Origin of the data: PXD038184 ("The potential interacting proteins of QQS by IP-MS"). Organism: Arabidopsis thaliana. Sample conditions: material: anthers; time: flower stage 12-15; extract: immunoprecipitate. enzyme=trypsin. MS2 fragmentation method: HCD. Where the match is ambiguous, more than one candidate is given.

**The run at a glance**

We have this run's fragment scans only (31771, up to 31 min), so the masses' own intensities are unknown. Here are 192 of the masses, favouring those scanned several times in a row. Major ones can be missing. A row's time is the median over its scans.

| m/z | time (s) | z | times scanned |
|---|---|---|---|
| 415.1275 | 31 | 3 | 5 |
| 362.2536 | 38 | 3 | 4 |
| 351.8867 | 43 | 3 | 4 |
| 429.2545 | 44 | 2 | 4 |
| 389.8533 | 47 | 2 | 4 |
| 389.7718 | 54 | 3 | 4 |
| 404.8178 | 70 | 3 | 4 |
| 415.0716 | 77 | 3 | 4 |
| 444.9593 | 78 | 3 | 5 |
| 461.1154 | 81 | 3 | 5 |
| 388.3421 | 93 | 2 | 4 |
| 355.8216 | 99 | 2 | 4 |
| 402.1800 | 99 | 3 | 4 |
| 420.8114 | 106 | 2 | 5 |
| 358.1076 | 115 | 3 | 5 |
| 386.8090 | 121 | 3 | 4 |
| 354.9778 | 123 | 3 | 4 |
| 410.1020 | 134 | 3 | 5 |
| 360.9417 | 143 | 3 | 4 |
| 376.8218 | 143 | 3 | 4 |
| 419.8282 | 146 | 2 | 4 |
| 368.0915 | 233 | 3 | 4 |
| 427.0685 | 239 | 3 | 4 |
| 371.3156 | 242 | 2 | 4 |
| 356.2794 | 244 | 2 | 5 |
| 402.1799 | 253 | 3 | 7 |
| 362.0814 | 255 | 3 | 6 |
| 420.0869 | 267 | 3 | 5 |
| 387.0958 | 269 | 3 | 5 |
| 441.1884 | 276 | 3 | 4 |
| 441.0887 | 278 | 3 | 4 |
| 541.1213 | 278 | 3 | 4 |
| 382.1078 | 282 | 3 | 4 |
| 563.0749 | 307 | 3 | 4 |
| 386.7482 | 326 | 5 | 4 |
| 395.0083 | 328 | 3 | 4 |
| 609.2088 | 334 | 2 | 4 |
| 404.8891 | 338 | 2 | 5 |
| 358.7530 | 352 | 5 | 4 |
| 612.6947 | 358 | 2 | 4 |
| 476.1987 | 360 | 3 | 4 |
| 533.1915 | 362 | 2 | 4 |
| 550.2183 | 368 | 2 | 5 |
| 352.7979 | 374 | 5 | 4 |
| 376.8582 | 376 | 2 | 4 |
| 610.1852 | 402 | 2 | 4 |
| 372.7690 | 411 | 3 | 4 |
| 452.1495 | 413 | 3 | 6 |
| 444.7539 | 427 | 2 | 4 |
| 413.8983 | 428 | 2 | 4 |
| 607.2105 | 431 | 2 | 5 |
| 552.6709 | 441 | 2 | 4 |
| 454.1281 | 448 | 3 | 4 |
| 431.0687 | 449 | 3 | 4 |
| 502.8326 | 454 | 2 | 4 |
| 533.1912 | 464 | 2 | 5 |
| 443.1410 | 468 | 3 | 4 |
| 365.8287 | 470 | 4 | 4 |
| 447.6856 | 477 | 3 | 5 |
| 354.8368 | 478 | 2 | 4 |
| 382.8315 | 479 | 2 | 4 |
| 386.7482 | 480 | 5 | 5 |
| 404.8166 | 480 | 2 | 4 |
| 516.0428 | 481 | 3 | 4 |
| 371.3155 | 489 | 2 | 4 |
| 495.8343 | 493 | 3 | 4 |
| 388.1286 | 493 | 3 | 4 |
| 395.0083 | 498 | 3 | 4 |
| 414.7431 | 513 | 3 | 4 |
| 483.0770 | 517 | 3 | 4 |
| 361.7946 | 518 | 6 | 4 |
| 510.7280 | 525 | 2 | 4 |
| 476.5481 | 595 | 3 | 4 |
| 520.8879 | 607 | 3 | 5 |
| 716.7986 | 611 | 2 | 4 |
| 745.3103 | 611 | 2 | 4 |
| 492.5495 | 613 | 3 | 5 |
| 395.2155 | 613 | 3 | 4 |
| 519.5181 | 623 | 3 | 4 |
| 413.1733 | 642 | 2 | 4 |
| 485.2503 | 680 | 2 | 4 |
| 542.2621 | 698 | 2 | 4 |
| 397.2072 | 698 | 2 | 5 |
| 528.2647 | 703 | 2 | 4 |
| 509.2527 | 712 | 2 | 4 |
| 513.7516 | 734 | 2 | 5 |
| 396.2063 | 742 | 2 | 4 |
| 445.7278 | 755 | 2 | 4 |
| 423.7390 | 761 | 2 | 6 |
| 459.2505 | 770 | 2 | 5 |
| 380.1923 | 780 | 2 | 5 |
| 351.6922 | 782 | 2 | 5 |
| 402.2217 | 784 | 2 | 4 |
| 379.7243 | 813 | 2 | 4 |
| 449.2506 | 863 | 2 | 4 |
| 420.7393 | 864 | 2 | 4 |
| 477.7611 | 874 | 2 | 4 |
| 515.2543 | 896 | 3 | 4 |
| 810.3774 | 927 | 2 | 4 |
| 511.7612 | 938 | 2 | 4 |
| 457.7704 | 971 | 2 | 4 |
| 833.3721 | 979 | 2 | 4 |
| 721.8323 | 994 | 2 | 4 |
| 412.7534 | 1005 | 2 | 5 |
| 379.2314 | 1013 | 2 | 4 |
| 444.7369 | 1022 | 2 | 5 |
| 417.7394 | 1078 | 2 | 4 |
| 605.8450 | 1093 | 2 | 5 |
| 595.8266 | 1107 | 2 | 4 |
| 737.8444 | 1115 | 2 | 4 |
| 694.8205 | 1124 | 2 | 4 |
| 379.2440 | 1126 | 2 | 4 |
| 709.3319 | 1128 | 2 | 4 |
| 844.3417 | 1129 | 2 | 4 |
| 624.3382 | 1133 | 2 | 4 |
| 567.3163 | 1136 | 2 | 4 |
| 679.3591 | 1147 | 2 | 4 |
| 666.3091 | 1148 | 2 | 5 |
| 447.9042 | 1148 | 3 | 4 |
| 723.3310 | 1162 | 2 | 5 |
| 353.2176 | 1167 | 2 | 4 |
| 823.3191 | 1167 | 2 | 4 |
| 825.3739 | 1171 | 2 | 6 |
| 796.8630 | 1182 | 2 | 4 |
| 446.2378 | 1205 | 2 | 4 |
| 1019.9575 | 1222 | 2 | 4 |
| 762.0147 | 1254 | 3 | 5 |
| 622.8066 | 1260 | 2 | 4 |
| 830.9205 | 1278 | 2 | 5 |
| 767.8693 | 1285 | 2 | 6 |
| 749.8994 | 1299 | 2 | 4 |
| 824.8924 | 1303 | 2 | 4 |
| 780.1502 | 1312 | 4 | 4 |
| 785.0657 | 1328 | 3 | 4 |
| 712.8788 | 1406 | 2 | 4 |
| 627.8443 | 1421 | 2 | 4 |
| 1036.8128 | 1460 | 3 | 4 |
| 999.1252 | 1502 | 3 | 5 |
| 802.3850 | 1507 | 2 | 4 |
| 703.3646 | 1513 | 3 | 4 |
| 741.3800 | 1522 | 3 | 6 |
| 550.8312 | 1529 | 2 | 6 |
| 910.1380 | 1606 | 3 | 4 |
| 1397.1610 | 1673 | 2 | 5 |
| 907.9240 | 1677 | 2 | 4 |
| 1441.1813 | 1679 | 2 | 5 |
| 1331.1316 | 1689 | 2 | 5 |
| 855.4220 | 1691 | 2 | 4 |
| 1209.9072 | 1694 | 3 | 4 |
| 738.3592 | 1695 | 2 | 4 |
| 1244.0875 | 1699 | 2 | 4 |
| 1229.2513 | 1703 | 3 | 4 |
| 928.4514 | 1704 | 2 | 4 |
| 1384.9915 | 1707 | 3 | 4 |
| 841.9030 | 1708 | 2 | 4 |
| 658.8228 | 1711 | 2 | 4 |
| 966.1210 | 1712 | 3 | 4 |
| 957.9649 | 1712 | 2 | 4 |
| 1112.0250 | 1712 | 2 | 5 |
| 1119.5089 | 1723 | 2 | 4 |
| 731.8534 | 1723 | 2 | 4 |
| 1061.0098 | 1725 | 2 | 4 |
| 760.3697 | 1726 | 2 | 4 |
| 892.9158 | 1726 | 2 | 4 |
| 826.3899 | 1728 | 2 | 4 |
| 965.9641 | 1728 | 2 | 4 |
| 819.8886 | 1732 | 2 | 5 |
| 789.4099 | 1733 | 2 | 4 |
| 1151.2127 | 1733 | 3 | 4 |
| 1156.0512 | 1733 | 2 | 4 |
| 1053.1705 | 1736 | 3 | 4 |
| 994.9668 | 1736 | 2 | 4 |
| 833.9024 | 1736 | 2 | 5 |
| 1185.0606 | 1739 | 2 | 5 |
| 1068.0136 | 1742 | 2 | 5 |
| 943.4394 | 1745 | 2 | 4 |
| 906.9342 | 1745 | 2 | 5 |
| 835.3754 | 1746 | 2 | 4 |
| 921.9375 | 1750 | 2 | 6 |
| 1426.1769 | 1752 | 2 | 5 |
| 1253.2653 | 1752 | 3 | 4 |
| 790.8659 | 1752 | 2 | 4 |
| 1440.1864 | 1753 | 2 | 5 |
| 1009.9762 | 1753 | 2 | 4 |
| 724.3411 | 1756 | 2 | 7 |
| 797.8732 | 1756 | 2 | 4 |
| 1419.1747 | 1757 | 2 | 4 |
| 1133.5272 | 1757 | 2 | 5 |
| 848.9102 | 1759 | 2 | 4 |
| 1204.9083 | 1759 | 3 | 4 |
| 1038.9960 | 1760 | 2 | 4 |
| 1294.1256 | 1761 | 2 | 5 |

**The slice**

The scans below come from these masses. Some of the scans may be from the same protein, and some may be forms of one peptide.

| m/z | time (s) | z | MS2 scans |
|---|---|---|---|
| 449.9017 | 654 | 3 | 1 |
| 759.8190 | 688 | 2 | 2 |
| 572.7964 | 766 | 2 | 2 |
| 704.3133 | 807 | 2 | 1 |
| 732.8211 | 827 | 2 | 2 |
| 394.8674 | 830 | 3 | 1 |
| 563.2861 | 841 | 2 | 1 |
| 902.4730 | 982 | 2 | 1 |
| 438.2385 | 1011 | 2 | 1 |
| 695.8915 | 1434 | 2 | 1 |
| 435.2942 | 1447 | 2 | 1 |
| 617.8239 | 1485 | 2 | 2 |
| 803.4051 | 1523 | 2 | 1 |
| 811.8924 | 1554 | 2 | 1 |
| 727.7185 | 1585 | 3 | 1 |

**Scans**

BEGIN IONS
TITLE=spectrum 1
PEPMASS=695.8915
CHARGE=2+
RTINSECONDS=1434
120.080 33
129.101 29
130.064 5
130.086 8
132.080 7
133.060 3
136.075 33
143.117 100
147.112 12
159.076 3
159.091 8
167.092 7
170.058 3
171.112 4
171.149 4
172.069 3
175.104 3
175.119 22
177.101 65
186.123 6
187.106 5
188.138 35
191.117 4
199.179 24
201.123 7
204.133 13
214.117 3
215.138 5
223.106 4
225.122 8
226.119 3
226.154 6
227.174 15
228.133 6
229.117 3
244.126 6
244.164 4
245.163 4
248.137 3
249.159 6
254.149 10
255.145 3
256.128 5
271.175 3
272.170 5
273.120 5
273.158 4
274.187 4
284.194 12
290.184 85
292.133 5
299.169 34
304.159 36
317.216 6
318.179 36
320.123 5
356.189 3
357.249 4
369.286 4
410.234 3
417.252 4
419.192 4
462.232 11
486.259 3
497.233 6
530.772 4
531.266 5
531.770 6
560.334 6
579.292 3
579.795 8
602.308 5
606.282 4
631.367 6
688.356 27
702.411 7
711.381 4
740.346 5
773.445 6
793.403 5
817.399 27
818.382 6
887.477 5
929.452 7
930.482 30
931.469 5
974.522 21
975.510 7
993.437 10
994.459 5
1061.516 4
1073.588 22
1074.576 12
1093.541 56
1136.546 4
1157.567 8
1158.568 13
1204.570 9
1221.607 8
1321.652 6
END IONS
ID: (cam)-FLVSNAAAGSVIGK
Estimated confidence: 70%
Next best: none of these 30%
Source protein: Protein BTR1 (BTR1, Q9LZ82), if the peptide is right
Interpreted peaks: 147.112 (y1+ +K), 204.133 (y2+ +G), 317.216 (y3+ +I), 560.334 (y6+ +GSV), 631.367 (y7+ +A), 702.411 (y8+ +A), 773.445 (y9+ +A), 887.477 (y10+ +N), 974.522 (y11+ +S), 1073.588 (y12+ +V), 318.179 (b2+ +(cam)-FL), 417.252 (b3+ +V), 129.101 (y1-H2O+), 130.086 (y1-NH3+), 186.123 (y2-H2O+), 187.106 (y2-NH3+), 486.259 (b4-H2O+), 177.101 (a1+), 290.184 (a2+), 214.117 (int(AAA)), 226.119 (int(GSV-H2O)), 244.126 (int(GSV)), 120.080 (immonium F)

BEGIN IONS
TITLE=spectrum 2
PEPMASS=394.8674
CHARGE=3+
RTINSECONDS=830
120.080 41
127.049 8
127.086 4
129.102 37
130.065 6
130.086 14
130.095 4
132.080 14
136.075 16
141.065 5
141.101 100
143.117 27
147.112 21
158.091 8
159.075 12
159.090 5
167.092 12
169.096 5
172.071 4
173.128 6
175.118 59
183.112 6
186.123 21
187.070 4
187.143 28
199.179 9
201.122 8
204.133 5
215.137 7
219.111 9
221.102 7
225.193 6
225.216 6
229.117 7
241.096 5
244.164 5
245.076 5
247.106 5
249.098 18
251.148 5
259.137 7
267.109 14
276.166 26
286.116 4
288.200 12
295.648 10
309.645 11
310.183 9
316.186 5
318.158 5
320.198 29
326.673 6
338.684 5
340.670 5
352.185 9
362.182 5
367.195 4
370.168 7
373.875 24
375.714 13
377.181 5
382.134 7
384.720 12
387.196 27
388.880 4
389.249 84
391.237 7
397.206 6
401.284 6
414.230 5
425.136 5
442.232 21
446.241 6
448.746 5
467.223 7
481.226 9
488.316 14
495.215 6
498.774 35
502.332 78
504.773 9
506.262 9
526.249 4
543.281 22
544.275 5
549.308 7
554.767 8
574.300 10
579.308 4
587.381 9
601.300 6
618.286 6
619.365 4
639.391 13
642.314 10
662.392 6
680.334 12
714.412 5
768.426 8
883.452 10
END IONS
ID: GNDDH(cam)VSLIR
Estimated confidence: 35%
Next best: none of these 65%
Source protein: 14-3-3-like protein GF14 chi (GRF1, P42643), if the peptide is right
Interpreted peaks: 175.118 (y1+ +R), 288.200 (y2+ +I), 401.284 (y3+ +L), 488.316 (y4+ +S), 587.381 (y5+ +V), 391.237 (y6++ +H(cam)), 448.746 (y7++ +D), 506.262 (y8++ +D), 172.071 (b2+ +GN), 158.091 (y1-NH3+), 554.767 (y9-NH3++)

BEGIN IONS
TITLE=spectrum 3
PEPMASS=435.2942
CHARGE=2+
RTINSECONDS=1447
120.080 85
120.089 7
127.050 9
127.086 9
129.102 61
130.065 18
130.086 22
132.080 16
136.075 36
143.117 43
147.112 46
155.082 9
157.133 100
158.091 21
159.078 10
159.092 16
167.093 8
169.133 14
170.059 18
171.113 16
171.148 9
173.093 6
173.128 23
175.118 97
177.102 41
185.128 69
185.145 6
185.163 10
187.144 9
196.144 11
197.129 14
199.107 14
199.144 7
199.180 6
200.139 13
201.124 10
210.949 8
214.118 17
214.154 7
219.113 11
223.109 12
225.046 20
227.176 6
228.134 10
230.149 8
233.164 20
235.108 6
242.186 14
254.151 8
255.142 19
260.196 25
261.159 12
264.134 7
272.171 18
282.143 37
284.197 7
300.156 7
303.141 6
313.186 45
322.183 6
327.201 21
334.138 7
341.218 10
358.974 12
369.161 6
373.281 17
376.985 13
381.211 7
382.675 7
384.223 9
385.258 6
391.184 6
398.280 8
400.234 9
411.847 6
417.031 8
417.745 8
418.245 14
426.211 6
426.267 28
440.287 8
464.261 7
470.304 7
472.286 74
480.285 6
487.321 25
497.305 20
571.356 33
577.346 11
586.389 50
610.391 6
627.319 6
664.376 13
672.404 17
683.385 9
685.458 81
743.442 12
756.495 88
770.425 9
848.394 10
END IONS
ID: IAVVNLLK
Estimated confidence: 99%
Source protein: Aspartokinase 1, chloroplastic (AK1, Q9LYU8)
Interpreted peaks: 147.112 (y1+ +K), 260.196 (y2+ +L), 373.281 (y3+ +L), 487.321 (y4+ +N), 586.389 (y5+ +V), 685.458 (y6+ +V), 756.495 (y7+ +A), 185.128 (b2+ +IA), 284.197 (b3+ +V), 497.305 (b5+ +VN), 610.391 (b6+ +L), 129.102 (y1-H2O+), 130.086 (y1-NH3+), 242.186 (y2-H2O+), 480.285 (b5-NH3+), 157.133 (a2+), 313.186 (int(VVN)), 327.201 (int(VNL)), 341.218 (int(NLL)), 384.223 (int(AVVN)), 426.267 (int(VVNL)), 440.287 (int(VNLL))

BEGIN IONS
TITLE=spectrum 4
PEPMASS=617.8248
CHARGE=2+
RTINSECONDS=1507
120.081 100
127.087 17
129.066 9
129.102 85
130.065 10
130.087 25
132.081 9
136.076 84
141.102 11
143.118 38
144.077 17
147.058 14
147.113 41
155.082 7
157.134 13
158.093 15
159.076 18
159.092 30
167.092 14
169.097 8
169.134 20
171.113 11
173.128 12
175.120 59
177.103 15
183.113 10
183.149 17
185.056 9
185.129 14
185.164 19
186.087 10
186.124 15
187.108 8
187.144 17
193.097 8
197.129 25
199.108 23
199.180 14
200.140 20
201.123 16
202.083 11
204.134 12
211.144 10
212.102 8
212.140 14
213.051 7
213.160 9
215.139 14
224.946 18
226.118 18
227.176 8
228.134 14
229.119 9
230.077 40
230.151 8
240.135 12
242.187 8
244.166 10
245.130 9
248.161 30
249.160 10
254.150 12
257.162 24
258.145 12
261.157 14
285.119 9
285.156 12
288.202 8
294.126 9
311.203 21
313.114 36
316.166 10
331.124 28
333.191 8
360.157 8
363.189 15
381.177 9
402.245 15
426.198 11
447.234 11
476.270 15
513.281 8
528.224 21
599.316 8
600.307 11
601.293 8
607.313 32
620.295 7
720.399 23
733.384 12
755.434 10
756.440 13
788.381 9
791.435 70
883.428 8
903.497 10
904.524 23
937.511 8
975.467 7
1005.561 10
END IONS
ID: DNTIAIMLDTK
Estimated confidence: 90%
Source protein: Plastidial pyruvate kinase 2 (PKP2, Q9FLW9)
Interpreted peaks: 147.113 (y1+ +K), 248.161 (y2+ +T), 363.189 (y3+ +D), 476.270 (y4+ +L), 607.313 (y5+ +M), 720.399 (y6+ +I), 791.435 (y7+ +A), 904.524 (y8+ +I), 1005.561 (y9+ +T), 230.077 (b2+ +DN), 331.124 (b3+ +T), 129.102 (y1-H2O+), 130.087 (y1-NH3+), 230.151 (y2-H2O+), 213.051 (b2-NH3+), 313.114 (b3-H2O+), 426.198 (b4-H2O+), 202.083 (a2+), 360.157 (int(MLD))

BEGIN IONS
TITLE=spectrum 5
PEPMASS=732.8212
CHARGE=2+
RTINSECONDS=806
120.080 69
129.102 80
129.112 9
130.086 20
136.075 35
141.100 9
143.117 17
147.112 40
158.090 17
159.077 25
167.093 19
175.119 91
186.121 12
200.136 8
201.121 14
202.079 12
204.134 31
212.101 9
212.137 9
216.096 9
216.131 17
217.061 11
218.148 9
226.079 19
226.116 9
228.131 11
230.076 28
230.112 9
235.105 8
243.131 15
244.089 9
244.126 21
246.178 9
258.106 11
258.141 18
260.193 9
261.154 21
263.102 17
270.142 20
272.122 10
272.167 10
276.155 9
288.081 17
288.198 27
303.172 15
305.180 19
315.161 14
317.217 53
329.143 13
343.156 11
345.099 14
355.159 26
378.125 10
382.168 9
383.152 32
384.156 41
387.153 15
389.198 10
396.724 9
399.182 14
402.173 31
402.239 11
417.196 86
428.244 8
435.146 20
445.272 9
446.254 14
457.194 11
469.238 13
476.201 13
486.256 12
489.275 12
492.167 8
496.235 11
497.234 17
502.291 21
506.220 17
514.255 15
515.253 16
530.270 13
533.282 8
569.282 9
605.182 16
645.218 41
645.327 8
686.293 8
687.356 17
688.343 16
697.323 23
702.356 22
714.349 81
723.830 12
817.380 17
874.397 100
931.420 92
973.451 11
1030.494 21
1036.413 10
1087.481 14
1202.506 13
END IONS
ID: FDDGVGGDNE(cam)VQR
Estimated confidence: 35%
Next best: FDDGVGGD(cam)NEVQR 30%; FDD(cam)GVGGDNEVQR 10%; none of these 25%
Source protein: 26S proteasome regulatory subunit 7 homolog A (RPT1A, Q9SSB5), if the peptide is right
Interpreted peaks, taking the likeliest candidate: 175.119 (y1+ +R), 303.172 (y2+ +Q), 402.239 (y3+ +V), 702.356 (y5+ +NE(cam)), 817.380 (y6+ +D), 874.397 (y7+ +G), 931.420 (y8+ +G), 1030.494 (y9+ +V), 263.102 (b2+ +FD), 378.125 (b3+ +D), 435.146 (b4+ +G), 158.090 (y1-NH3+), 235.105 (a2+), 230.076 (int(GGD)), 272.122 (int(DGV)), 288.081 (int(DDG)), 329.143 (int(DGVG)), 387.153 (int(DDGV)), 120.080 (immonium F), 129.112 (immonium R)

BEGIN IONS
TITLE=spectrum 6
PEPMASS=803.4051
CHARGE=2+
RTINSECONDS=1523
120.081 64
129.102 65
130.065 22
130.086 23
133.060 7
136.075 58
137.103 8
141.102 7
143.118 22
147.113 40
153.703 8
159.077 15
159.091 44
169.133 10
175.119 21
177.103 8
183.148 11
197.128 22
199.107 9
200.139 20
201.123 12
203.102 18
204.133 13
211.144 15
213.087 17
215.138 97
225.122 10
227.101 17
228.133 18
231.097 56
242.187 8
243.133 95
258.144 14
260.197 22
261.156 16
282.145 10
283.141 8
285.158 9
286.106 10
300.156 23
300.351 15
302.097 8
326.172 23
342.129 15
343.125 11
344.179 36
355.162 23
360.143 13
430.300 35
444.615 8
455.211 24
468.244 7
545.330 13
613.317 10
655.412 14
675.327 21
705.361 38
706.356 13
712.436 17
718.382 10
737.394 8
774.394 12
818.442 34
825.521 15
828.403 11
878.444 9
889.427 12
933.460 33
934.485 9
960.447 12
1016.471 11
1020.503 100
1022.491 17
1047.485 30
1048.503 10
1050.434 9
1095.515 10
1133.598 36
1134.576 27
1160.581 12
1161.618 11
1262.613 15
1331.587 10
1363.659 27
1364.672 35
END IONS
ID: IETELSDIC(cam)DGILK
Estimated confidence: 99%
Source protein: 14-3-3-like protein GF14 chi (GRF1, P42643)
Interpreted peaks: 147.113 (y1+ +K), 260.197 (y2+ +L), 430.300 (y4+ +GI), 545.330 (y5+ +D), 705.361 (y6+ +C(cam)), 818.442 (y7+ +I), 933.460 (y8+ +D), 1020.503 (y9+ +S), 1133.598 (y10+ +L), 1262.613 (y11+ +E), 1363.659 (y12+ +T), 243.133 (b2+ +IE), 344.179 (b3+ +T), 129.102 (y1-H2O+), 130.086 (y1-NH3+), 242.187 (y2-H2O+), 225.122 (b2-H2O+), 326.172 (b3-H2O+), 455.211 (b4-H2O+), 215.138 (a2+), 1364.672 (y12+ isotope)

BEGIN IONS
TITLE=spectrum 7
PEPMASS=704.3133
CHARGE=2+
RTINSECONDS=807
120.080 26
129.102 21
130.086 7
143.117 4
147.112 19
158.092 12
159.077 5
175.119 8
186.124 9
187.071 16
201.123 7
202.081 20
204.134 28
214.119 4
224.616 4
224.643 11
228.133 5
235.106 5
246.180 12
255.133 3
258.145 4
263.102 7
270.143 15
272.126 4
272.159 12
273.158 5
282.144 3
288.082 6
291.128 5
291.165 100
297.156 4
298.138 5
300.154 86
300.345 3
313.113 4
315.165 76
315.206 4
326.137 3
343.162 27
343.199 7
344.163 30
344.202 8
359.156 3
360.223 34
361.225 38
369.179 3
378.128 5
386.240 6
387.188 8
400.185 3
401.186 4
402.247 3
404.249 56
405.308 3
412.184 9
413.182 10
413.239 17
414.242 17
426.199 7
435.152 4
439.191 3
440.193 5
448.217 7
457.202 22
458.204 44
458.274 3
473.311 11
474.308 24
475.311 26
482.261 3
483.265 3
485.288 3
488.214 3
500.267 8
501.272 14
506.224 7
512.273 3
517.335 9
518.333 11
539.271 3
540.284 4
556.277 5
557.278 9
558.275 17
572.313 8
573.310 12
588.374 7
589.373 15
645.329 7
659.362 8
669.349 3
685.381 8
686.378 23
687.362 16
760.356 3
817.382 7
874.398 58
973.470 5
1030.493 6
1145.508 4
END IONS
ID: FDDGVGGDNEVQR
Estimated confidence: 90%
Source protein: 26S proteasome regulatory subunit 7 homolog A (RPT1A, Q9SSB5)
Interpreted peaks: 175.119 (y1+ +R), 402.247 (y3+ +VQ), 645.329 (y5+ +NE), 760.356 (y6+ +D), 817.382 (y7+ +G), 874.398 (y8+ +G), 973.470 (y9+ +V), 1030.493 (y10+ +G), 1145.508 (y11+ +D), 263.102 (b2+ +FD), 378.128 (b3+ +D), 435.152 (b4+ +G), 158.092 (y1-NH3+), 400.185 (y7-H2O++), 235.106 (a2+), 120.080 (immonium F)

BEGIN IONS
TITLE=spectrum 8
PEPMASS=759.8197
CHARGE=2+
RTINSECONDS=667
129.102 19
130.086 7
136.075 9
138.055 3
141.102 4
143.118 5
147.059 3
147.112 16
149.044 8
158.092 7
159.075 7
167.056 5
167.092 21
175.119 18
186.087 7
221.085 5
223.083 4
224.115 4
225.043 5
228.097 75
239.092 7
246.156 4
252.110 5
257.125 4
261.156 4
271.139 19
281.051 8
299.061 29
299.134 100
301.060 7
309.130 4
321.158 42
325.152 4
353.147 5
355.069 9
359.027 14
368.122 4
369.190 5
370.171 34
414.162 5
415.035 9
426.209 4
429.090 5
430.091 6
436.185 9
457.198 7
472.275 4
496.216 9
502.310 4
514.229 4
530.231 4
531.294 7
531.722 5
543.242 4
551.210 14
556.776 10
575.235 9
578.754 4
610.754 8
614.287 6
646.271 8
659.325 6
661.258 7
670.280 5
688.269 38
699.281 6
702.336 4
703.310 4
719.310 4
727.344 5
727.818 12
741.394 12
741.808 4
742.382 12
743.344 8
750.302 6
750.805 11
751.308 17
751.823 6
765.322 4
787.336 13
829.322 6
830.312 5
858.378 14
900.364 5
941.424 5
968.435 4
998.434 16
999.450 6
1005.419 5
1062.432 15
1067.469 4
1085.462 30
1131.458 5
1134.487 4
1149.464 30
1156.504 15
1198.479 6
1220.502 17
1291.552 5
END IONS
ID: no reliable match

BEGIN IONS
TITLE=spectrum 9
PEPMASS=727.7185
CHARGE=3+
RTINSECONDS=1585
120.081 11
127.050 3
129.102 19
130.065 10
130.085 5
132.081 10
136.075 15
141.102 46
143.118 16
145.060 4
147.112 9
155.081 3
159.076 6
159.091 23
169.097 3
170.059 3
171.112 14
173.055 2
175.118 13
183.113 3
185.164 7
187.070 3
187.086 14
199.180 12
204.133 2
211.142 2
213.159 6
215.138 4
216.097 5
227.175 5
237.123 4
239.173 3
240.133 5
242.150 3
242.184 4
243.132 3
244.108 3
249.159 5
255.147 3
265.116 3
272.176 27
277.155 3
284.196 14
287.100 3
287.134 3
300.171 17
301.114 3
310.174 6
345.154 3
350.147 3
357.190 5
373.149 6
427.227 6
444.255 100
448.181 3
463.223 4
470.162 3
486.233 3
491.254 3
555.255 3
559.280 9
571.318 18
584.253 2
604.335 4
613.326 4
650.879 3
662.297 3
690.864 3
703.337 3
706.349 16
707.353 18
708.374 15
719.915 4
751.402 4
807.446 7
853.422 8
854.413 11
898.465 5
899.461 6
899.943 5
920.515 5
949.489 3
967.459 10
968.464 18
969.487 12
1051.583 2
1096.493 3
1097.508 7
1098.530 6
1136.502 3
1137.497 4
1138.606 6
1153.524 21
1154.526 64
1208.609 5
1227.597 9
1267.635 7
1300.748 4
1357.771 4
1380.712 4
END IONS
ID: AVIVATN(deam)MLESMIVHPTPTR
Estimated confidence: 90%
Source protein: Plastidial pyruvate kinase 2 (PKP2, Q9FLW9)
Interpreted peaks: 175.118 (y1+ +R), 571.318 (y5+), 708.374 (y6+ +H), 807.446 (y7+ +V), 920.515 (y8+ +I), 1051.583 (y9+ +M), 1138.606 (y10+ +S), 1267.635 (y11+ +E), 1380.712 (y12+ +L), 690.864 (y12++), 899.943 (y16++), 949.489 (y17++ +V), 171.112 (b2+ +AV), 284.196 (b3+ +I), 277.155 (y5-H2O++), 143.118 (a2+)

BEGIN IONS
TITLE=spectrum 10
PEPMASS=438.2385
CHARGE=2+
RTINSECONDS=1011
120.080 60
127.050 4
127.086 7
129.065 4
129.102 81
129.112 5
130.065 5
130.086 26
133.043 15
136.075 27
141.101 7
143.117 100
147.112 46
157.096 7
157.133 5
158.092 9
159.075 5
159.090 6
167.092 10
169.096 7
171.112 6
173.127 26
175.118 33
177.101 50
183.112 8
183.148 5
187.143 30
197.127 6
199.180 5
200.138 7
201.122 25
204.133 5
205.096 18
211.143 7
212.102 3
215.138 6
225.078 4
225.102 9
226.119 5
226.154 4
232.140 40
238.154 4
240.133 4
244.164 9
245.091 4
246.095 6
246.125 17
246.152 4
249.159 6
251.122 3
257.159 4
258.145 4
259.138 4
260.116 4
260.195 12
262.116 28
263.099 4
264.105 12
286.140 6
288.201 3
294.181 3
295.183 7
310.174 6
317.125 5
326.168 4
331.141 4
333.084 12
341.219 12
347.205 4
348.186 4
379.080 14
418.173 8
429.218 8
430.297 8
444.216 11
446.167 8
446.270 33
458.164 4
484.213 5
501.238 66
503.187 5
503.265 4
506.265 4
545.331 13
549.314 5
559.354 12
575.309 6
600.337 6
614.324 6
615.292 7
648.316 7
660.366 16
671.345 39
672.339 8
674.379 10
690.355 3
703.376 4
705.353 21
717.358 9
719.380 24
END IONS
Against scan 6, the neutral mass is about 730.33 Da lighter. Recurring here: scan 6's y1+, y2+, y4+, y5+ and y6+.
ID: (cam)-IC(cam)DGILK
Estimated confidence: 75%
Next best: none of these 25%
Source protein: 14-3-3-like protein GF14 chi (GRF1, P42643) (or a close relative), if the peptide is right
Interpreted peaks: 147.112 (y1+ +K), 260.195 (y2+ +L), 430.297 (y4+ +GI), 545.331 (y5+ +D), 705.353 (y6+ +C(cam)), 171.112 (b1+ +(cam)-I), 331.141 (b2+ +C(cam)), 446.167 (b3+ +D), 503.187 (b4+ +G), 129.102 (y1-H2O+), 130.086 (y1-NH3+), 143.117 (a1+), 418.173 (a3+), 133.043 (immonium C(cam))

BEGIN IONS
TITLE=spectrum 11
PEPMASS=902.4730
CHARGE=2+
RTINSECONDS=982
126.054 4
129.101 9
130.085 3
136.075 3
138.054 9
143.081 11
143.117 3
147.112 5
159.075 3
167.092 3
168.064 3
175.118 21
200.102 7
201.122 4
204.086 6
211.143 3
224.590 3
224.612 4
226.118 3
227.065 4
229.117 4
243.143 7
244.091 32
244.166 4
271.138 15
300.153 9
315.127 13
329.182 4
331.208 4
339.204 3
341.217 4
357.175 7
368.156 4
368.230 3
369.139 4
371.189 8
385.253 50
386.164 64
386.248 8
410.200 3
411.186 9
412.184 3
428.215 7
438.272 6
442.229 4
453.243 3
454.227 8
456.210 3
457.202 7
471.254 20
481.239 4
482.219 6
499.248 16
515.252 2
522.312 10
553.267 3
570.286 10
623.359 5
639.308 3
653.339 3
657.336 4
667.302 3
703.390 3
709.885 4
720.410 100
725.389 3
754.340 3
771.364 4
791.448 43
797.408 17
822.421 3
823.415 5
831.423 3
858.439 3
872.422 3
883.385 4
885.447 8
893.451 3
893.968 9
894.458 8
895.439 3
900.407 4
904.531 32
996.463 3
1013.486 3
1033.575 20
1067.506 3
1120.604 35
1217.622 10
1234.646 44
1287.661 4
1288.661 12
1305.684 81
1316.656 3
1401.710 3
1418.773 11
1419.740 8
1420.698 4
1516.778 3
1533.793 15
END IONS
ID: AAQDIANSELAPTHPIR
Estimated confidence: 99%
Source protein: 14-3-3-like protein GF14 chi (GRF1, P42643)
Interpreted peaks: 175.118 (y1+ +R), 385.253 (y3+ +PI), 522.312 (y4+ +H), 623.359 (y5+ +T), 720.410 (y6+ +P), 791.448 (y7+ +A), 904.531 (y8+ +L), 1033.575 (y9+ +E), 1120.604 (y10+ +S), 1234.646 (y11+ +N), 1305.684 (y12+ +A), 653.339 (y12++), 1418.773 (y13+ +I), 709.885 (y13++), 1533.793 (y14+ +D), 831.423 (y15++ +Q), 143.081 (b2+ +AA), 271.138 (b3+ +Q), 386.164 (b4+ +D), 499.248 (b5+ +I), 570.286 (b6+ +A), 771.364 (b8+ +NS), 900.407 (b9+ +E), 1013.486 (b10+ +L), 368.230 (y3-NH3+), 703.390 (y6-NH3+), 1217.622 (y11-NH3+), 1287.661 (y12-H2O+), 1288.661 (y12-NH3+), 1516.778 (y14-NH3+), 822.421 (y15-H2O++), 858.439 (y16-NH3++), 368.156 (b4-H2O+), 369.139 (b4-NH3+), 481.239 (b5-H2O+), 482.219 (b5-NH3+), 667.302 (b7-NH3+), 754.340 (b8-NH3+), 996.463 (b10-NH3+), 243.143 (a3+), 471.254 (a5+), 893.451 (precursor-H2O++), 200.102 (int(AQ)), 201.122 (int(DI-CO)), 211.143 (int(PI)), 229.117 (int(DI)), 244.091 (int(QD)), 300.153 (int(DIA)), 315.127 (int(AQD)), 357.175 (int(QDI))

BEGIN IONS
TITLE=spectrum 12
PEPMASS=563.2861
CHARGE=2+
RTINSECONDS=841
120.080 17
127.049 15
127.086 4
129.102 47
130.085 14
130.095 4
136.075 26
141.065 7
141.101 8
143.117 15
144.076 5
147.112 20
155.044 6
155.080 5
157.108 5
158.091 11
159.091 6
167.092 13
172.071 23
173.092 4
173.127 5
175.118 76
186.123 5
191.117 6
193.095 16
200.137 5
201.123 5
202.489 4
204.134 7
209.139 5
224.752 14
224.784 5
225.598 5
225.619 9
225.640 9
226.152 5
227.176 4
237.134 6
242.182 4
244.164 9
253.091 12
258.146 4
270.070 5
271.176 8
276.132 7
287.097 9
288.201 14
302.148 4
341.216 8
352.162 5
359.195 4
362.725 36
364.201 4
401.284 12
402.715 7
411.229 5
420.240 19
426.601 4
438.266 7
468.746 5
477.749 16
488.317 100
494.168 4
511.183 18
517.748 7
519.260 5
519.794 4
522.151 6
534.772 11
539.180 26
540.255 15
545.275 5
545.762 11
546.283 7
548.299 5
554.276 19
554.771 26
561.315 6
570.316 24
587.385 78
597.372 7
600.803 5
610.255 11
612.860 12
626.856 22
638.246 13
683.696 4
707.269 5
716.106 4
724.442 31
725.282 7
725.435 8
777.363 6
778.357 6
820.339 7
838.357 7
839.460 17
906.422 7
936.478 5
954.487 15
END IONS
ID: GNDDHVSLIR
Estimated confidence: 99%
Source protein: 14-3-3-like protein GF14 chi (GRF1, P42643)
Interpreted peaks: 175.118 (y1+ +R), 288.201 (y2+ +I), 401.284 (y3+ +L), 488.317 (y4+ +S), 587.385 (y5+ +V), 724.442 (y6+ +H), 362.725 (y6++), 839.460 (y7+ +D), 420.240 (y7++), 954.487 (y8+ +D), 477.749 (y8++), 534.772 (y9++ +N), 172.071 (b2+ +GN), 287.097 (b3+ +D), 539.180 (b5+ +DH), 638.246 (b6+ +V), 725.282 (b7+ +S), 838.357 (b8+ +L), 157.108 (y1-H2O+), 158.091 (y1-NH3+), 271.176 (y2-NH3+), 411.229 (y7-H2O++), 936.478 (y8-H2O+), 468.746 (y8-H2O++), 155.044 (b2-NH3+), 270.070 (b3-NH3+), 522.151 (b5-NH3+), 707.269 (b7-H2O+), 144.076 (a2+), 511.183 (a5+), 610.255 (a6+), 554.276 (precursor-H2O++), 554.771 (precursor-NH3++), 173.127 (int(SL-CO)), 201.123 (int(SL)), 209.139 (int(HV-CO)), 227.176 (int(LI)), 237.134 (int(HV)), 253.091 (int(DH)), 352.162 (int(DHV))

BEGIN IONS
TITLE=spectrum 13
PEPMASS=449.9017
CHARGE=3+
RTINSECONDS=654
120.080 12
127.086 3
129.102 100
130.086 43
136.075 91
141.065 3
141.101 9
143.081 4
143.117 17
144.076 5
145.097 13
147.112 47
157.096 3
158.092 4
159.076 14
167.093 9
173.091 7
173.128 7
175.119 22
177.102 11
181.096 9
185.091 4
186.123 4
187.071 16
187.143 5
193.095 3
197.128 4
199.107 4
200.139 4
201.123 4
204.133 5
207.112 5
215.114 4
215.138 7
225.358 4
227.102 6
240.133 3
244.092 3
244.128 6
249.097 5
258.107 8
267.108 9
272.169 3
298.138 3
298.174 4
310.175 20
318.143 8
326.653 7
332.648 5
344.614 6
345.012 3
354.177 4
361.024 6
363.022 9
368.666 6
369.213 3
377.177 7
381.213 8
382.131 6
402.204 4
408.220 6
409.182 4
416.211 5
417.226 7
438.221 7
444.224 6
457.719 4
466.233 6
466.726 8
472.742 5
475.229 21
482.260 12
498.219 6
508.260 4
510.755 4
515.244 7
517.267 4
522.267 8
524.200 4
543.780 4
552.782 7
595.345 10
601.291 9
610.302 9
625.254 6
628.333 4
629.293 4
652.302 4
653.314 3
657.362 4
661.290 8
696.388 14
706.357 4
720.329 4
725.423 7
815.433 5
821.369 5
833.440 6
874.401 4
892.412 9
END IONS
ID: KDAAEHTLTAYK
Estimated confidence: 99%
Source protein: 14-3-3-like protein GF14 chi (GRF1, P42643) (or a close relative)
Interpreted peaks: 147.112 (y1+ +K), 310.175 (y2+ +Y), 381.213 (y3+ +A), 482.260 (y4+ +T), 595.345 (y5+ +L), 298.174 (y5++), 696.388 (y6+ +T), 833.440 (y7+ +H), 417.226 (y7++), 517.267 (y9++ +AE), 552.782 (y10++ +A), 610.302 (y11++ +D), 244.128 (b2+ +KD), 515.244 (b5+ +AAE), 652.302 (b6+ +H), 326.653 (b6++), 377.177 (b7++ +T), 601.291 (b11++), 129.102 (y1-H2O+), 130.086 (y1-NH3+), 815.433 (y7-H2O+), 408.220 (y7-H2O++), 472.742 (y8-H2O++), 508.260 (y9-H2O++), 543.780 (y10-H2O++), 227.102 (b2-NH3+), 298.138 (b3-NH3+), 185.091 (b4-NH3++), 498.219 (b5-NH3+), 318.143 (b6-NH3++), 368.666 (b7-NH3++), 510.755 (b10-H2O++), 444.224 (precursor-NH3+++), 143.081 (int(AA)), 145.097 (int(TA-CO)), 159.076 (int(DA-CO)), 173.091 (int(TA)), 187.071 (int(DA)), 187.143 (int(TL-CO)), 197.128 (int(TL-H2O)), 215.138 (int(TL)), 249.097 (int(EH-H2O)), 258.107 (int(DAA)), 267.108 (int(EH)), 409.182 (int(AAEH)), 136.075 (immonium Y)

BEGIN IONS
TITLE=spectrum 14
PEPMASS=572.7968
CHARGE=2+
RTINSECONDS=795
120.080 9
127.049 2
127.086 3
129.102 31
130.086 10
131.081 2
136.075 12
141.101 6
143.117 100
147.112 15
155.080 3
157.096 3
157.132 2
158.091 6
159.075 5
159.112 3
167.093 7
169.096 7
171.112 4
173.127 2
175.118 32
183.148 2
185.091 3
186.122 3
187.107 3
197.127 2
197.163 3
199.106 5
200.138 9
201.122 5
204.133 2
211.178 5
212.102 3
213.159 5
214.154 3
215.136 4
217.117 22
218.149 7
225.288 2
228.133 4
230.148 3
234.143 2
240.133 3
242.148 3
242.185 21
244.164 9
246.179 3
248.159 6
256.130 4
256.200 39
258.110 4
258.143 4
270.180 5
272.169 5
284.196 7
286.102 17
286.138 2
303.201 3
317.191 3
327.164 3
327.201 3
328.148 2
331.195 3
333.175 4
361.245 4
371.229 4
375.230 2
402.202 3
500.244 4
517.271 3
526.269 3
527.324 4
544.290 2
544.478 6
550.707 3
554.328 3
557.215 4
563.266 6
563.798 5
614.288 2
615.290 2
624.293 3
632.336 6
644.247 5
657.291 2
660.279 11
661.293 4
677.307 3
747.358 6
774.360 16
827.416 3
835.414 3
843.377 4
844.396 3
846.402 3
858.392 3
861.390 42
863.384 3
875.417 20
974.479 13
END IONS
ID: (cam)-IISPNTEDAK
Estimated confidence: 85%
Next best: none of these 15%
Source protein: 26S proteasome regulatory subunit 7 homolog A (RPT1A, Q9SSB5) (or a close relative)
Interpreted peaks: 147.112 (y1+ +K), 218.149 (y2+ +A), 333.175 (y3+ +D), 563.266 (y5+ +TE), 677.307 (y6+ +N), 774.360 (y7+ +P), 861.390 (y8+ +S), 974.479 (y9+ +I), 171.112 (b1+ +(cam)-I), 284.196 (b2+ +I), 371.229 (b3+ +S), 129.102 (y1-H2O+), 130.086 (y1-NH3+), 200.138 (y2-H2O+), 201.122 (y2-NH3+), 660.279 (y6-NH3+), 843.377 (y8-H2O+), 143.117 (a1+), 256.200 (a2+), 157.096 (int(SP-CO)), 185.091 (int(SP)), 212.102 (int(PN)), 557.215 (int(PNTED))

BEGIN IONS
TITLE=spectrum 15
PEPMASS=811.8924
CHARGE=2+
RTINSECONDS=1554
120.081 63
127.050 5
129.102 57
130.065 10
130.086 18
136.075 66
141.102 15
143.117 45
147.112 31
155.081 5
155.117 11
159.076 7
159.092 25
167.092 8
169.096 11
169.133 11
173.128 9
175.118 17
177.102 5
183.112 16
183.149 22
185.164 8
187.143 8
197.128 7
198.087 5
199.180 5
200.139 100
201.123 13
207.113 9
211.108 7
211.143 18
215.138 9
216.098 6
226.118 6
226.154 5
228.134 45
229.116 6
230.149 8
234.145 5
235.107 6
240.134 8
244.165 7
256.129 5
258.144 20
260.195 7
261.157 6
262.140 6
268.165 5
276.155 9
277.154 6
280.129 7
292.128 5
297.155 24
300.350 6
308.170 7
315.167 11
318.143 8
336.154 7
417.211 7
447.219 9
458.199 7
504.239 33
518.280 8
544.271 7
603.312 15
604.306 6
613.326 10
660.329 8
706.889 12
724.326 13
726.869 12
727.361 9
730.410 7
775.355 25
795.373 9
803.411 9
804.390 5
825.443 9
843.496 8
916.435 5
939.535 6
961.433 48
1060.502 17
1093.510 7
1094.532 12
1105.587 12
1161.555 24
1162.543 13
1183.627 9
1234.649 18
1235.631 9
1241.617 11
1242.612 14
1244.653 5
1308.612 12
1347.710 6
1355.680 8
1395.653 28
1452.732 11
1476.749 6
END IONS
ID: NISFTVWD(cam)VGGQDK
Estimated confidence: 75%
Next best: none of these 25%
Source protein: ADP-ribosylation factor 1 (ARF1, P36397) (or a close relative), if the peptide is right
Interpreted peaks: 147.112 (y1+ +K), 262.140 (y2+ +D), 447.219 (y4+ +GQ), 504.239 (y5+ +G), 603.312 (y6+ +V), 775.355 (y7+ +D(cam)), 961.433 (y8+ +W), 1060.502 (y9+ +V), 1161.555 (y10+ +T), 1308.612 (y11+ +F), 1395.653 (y12+ +S), 228.134 (b2+ +NI), 315.167 (b3+ +S), 129.102 (y1-H2O+), 130.086 (y1-NH3+), 211.108 (b2-NH3+), 297.155 (b3-H2O+), 200.139 (a2+), 318.143 (int(SFT-H2O)), 336.154 (int(SFT)), 458.199 (int(VWD(cam))), 120.081 (immonium F), 159.092 (immonium W)

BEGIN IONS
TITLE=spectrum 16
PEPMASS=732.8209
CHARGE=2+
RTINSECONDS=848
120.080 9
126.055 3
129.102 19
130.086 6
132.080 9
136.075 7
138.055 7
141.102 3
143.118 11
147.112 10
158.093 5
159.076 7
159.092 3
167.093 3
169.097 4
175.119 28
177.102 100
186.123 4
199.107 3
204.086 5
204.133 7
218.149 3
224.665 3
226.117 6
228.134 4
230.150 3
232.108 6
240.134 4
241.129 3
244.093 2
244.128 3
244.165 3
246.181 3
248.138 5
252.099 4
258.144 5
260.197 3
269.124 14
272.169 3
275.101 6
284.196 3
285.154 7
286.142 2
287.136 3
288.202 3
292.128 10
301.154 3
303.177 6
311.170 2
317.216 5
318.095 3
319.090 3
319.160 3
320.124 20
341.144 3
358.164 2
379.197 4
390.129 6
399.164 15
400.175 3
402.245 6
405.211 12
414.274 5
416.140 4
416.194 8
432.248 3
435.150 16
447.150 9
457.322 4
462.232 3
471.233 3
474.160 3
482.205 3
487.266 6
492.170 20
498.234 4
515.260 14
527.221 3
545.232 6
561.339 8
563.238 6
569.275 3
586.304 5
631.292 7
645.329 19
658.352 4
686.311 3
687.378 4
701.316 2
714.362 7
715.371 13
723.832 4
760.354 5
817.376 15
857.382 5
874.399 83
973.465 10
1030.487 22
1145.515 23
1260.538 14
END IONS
Against scan 7, this peptide measures about 57.02 Da heavier. Shared peaks include scan 7's y3+, y5+, y6+, y7+, y8+, y9+, y10+ and y11+. Shifted by that mass: that scan's b2+ to 320.124, b3+ to 435.150, b4+ to 492.170.
ID: (cam)-FDDGVGGDNEVQR
Estimated confidence: 85%
Next best: none of these 15%
Source protein: 26S proteasome regulatory subunit 7 homolog A (RPT1A, Q9SSB5)
Interpreted peaks: 175.119 (y1+ +R), 303.177 (y2+ +Q), 402.245 (y3+ +V), 645.329 (y5+ +NE), 760.354 (y6+ +D), 817.376 (y7+ +G), 874.399 (y8+ +G), 973.465 (y9+ +V), 1030.487 (y10+ +G), 1145.515 (y11+ +D), 1260.538 (y12+ +D), 320.124 (b2+ +(cam)-FD), 435.150 (b3+ +D), 492.170 (b4+ +G), 158.093 (y1-NH3+), 474.160 (b4-H2O+), 177.102 (a1+), 292.128 (a2+), 228.134 (int(VQ)), 244.093 (int(NE)), 416.140 (int(GDNE)), 120.080 (immonium F)

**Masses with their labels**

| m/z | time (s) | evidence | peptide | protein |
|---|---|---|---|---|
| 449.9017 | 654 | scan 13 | KDAAEHTLTAYK | GRF1 (or a close relative) |
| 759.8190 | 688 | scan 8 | unassigned | - |
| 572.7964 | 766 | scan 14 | (cam)-IISPNTEDAK | RPT1A (or a close relative) |
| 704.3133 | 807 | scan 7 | FDDGVGGDNEVQR | RPT1A |
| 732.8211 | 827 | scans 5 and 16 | (cam)-FDDGVGGDNEVQR | RPT1A |
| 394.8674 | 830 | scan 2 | GNDDH(cam)VSLIR (only a guess) | GRF1, if the peptide is right |
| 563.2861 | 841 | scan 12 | GNDDHVSLIR | GRF1 |
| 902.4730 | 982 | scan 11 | AAQDIANSELAPTHPIR | GRF1 |
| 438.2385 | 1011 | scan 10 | (cam)-IC(cam)DGILK (uncertain) | GRF1 (or a close relative), if the peptide is right |
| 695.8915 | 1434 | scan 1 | (cam)-FLVSNAAAGSVIGK (uncertain) | BTR1, if the peptide is right |
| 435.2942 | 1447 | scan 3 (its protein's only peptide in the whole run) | IAVVNLLK | AK1 (rests on one peptide) |
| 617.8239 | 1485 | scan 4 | DNTIAIMLDTK | PKP2 |
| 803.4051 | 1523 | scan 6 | IETELSDIC(cam)DGILK | GRF1 |
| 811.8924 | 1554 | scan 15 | NISFTVWD(cam)VGGQDK (uncertain) | ARF1 (or a close relative), if the peptide is right |
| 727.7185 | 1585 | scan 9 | AVIVATN(deam)MLESMIVHPTPTR | PKP2 |

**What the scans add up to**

- Scans 4 and 9: 2 peptides of Plastidial pyruvate kinase 2 (PKP2, Q9FLW9). These scans cover residues 167-177 and 378-397 of its 579 residues.
- Scans 6, 11, 12 and 13: 4 peptides of 14-3-3-like protein GF14 chi (GRF1, P42643). These scans cover residues 82-91, 97-110 and 150-178 of its 267 residues. 1 of the peptides could also come from a close relative. Scans 2 and 10 may belong here too.
- Scans 7, 14 and 16: 2 peptides of 26S proteasome regulatory subunit 7 homolog A (RPT1A, Q9SSB5). These scans cover residues 94-103 and 278-290 of its 426 residues. 1 of the peptides could also come from a close relative. Scan 5 may belong here too.